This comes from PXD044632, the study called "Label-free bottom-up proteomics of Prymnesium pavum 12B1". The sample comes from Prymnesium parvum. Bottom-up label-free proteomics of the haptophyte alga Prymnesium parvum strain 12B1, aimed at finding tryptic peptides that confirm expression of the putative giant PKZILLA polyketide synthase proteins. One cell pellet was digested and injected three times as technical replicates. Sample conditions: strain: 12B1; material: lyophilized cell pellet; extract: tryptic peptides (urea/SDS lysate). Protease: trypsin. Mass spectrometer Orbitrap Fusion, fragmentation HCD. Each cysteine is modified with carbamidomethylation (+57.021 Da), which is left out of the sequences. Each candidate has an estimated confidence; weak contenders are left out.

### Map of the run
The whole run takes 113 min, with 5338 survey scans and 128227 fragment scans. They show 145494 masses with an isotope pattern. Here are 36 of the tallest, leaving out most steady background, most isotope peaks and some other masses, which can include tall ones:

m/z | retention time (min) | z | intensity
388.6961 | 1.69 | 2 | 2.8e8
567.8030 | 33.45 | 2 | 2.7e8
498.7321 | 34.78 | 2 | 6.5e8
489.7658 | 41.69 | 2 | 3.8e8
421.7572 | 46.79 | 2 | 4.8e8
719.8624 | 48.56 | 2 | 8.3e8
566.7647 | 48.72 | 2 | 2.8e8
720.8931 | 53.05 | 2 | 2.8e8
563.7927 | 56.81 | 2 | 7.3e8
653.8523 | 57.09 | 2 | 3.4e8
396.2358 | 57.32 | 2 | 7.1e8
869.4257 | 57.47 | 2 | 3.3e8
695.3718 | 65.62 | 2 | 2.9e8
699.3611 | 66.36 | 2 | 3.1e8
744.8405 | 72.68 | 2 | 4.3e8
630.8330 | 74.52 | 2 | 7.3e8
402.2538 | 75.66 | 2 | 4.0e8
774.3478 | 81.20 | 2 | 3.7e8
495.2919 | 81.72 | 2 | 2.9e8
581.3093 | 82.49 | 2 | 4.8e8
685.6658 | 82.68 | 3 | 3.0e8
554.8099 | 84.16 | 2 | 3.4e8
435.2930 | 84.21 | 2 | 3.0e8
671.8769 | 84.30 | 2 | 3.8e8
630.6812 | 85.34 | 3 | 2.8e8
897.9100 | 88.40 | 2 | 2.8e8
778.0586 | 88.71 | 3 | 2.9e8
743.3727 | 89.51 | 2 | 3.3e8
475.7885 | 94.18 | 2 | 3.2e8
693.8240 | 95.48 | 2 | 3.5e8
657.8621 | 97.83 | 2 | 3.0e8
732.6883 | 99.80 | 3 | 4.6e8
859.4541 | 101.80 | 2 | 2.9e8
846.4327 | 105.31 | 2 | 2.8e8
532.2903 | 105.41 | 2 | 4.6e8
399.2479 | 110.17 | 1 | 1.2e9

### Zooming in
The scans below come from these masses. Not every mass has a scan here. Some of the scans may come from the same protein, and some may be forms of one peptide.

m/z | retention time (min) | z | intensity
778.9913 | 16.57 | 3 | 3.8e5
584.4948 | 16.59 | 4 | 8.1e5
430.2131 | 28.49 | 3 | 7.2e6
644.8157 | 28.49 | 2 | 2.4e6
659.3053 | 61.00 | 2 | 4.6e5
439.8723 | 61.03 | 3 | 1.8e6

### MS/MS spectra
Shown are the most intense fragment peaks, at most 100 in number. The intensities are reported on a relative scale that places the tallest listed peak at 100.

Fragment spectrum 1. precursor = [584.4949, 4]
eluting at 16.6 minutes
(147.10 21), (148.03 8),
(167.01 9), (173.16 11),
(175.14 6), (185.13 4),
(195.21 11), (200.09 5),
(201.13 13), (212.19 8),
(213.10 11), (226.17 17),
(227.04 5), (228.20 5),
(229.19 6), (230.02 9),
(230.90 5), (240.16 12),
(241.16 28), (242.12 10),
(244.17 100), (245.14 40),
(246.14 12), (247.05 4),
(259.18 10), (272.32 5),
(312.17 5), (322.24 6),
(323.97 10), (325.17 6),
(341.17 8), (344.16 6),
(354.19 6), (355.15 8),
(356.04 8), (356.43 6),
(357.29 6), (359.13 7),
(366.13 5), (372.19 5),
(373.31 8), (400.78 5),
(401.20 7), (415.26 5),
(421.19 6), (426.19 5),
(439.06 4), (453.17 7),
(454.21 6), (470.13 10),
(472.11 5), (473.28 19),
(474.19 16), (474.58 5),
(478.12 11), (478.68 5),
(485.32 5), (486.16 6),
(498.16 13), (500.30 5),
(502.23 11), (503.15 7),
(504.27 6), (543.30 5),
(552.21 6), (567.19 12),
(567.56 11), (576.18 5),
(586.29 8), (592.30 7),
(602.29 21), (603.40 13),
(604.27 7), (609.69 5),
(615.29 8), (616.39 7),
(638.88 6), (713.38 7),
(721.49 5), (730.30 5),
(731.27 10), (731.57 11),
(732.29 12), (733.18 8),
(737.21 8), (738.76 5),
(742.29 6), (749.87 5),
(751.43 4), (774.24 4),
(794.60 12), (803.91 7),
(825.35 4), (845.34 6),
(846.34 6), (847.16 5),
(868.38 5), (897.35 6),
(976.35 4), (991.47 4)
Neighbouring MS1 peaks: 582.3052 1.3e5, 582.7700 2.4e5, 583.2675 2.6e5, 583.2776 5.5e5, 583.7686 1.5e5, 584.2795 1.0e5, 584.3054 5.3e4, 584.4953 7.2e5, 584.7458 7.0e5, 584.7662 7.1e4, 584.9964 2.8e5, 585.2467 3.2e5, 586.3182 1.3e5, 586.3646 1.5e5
Marked peaks: {"244.17": "y2", "473.28": "y4", "615.29": "b6", "730.30": "b7", "845.34": "b8", "713.38": "y6-18", "312.17": "b3-17", "242.12": "b5-17(2+)", "478.68": "b9-18(2+)", "846.34": "b8+i"}
Interpretation: AEKGNDDDEKDEEEEETQPK
Reliability: fairly high, 90%

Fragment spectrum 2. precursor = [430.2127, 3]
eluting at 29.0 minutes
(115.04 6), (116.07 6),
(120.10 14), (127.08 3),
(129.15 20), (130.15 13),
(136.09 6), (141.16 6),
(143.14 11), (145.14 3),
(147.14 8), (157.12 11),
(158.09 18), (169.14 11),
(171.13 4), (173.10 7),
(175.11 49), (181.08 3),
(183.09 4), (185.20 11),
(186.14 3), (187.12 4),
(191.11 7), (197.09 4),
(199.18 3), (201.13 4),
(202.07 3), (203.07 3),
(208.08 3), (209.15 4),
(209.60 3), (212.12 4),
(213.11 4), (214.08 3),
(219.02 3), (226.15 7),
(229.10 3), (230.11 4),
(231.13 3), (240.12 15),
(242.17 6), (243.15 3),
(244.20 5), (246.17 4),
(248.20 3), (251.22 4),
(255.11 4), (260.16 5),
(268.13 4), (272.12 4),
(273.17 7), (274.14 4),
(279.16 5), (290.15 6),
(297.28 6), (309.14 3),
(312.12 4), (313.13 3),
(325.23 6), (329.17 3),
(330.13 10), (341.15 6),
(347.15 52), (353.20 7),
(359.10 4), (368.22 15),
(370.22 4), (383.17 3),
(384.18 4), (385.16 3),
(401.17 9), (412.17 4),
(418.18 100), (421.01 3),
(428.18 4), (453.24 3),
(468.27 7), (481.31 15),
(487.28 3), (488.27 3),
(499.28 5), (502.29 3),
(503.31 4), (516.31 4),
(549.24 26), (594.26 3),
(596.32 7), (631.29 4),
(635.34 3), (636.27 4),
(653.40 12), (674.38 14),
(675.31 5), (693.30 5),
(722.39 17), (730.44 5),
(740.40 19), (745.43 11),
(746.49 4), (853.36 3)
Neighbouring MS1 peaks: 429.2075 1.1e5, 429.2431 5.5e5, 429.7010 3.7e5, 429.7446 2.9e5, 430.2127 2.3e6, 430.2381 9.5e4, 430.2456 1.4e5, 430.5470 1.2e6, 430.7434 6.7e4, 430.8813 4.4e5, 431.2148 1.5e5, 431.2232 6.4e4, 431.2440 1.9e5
Marked peaks: {"290.15": "y2", "209.60": "y4(2+)", "549.24": "y5", "636.27": "y6", "693.30": "y7", "347.15": "y7(2+)", "226.15": "b2", "368.22": "b4", "481.31": "b5", "596.32": "b6", "740.40": "b8", "158.09": "y1-17", "330.13": "y3-17", "401.17": "y4-17", "675.31": "y7-18", "635.34": "b7-18", "722.39": "b8-18"}
Interpretation: KPAALDGSMAGDR
Reliability: high, 99%

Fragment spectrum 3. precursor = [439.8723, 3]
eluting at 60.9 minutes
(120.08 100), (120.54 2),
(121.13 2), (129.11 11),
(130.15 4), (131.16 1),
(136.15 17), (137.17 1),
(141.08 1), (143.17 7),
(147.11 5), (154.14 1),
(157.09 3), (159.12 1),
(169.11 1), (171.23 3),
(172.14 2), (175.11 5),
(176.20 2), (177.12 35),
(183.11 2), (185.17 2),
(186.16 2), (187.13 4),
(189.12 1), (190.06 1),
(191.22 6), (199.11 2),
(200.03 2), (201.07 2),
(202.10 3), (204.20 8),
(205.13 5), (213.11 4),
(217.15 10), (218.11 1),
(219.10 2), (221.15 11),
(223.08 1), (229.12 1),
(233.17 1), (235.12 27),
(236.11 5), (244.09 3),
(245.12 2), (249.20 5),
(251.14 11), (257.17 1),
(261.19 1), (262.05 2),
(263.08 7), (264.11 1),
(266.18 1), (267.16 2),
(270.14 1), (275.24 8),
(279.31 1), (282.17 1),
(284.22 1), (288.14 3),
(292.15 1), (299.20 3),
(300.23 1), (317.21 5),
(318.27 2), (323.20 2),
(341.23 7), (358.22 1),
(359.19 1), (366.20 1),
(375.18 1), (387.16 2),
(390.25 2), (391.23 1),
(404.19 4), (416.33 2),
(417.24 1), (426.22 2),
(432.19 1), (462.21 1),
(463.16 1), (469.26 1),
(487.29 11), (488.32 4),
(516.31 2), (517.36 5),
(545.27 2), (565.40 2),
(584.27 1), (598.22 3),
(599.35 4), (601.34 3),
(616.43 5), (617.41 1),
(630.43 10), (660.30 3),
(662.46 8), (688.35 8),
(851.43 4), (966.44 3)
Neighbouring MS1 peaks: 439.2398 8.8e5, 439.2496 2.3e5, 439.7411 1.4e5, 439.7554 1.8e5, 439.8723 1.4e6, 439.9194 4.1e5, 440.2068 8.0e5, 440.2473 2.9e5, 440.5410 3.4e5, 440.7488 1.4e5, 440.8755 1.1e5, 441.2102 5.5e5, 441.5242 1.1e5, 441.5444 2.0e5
Marked peaks: {"390.25": "y3", "487.29": "y4", "601.34": "y5", "688.35": "y6", "851.43": "y7", "426.22": "y7(2+)", "966.44": "y8", "120.08": "imm F"}
Interpretation: GFFDYSNPDKK
Reliability: fairly high, 90%

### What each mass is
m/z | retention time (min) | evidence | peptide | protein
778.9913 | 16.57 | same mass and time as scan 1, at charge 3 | AEKGNDDDEKDEEEEETQPK | HMG box domain-containing protein (A0AB34INW2)
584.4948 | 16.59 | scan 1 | AEKGNDDDEKDEEEEETQPK | HMG box domain-containing protein (A0AB34INW2)
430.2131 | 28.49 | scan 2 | KPAALDGSMAGDR | Uncharacterized protein (A0AB34IE70)
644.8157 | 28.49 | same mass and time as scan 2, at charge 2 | KPAALDGSMAGDR | Uncharacterized protein (A0AB34IE70)
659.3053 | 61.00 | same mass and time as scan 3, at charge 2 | GFFDYSNPDKK | enoyl-CoA hydratase (A0AB34K5D5)
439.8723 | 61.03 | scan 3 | GFFDYSNPDKK | enoyl-CoA hydratase (A0AB34K5D5)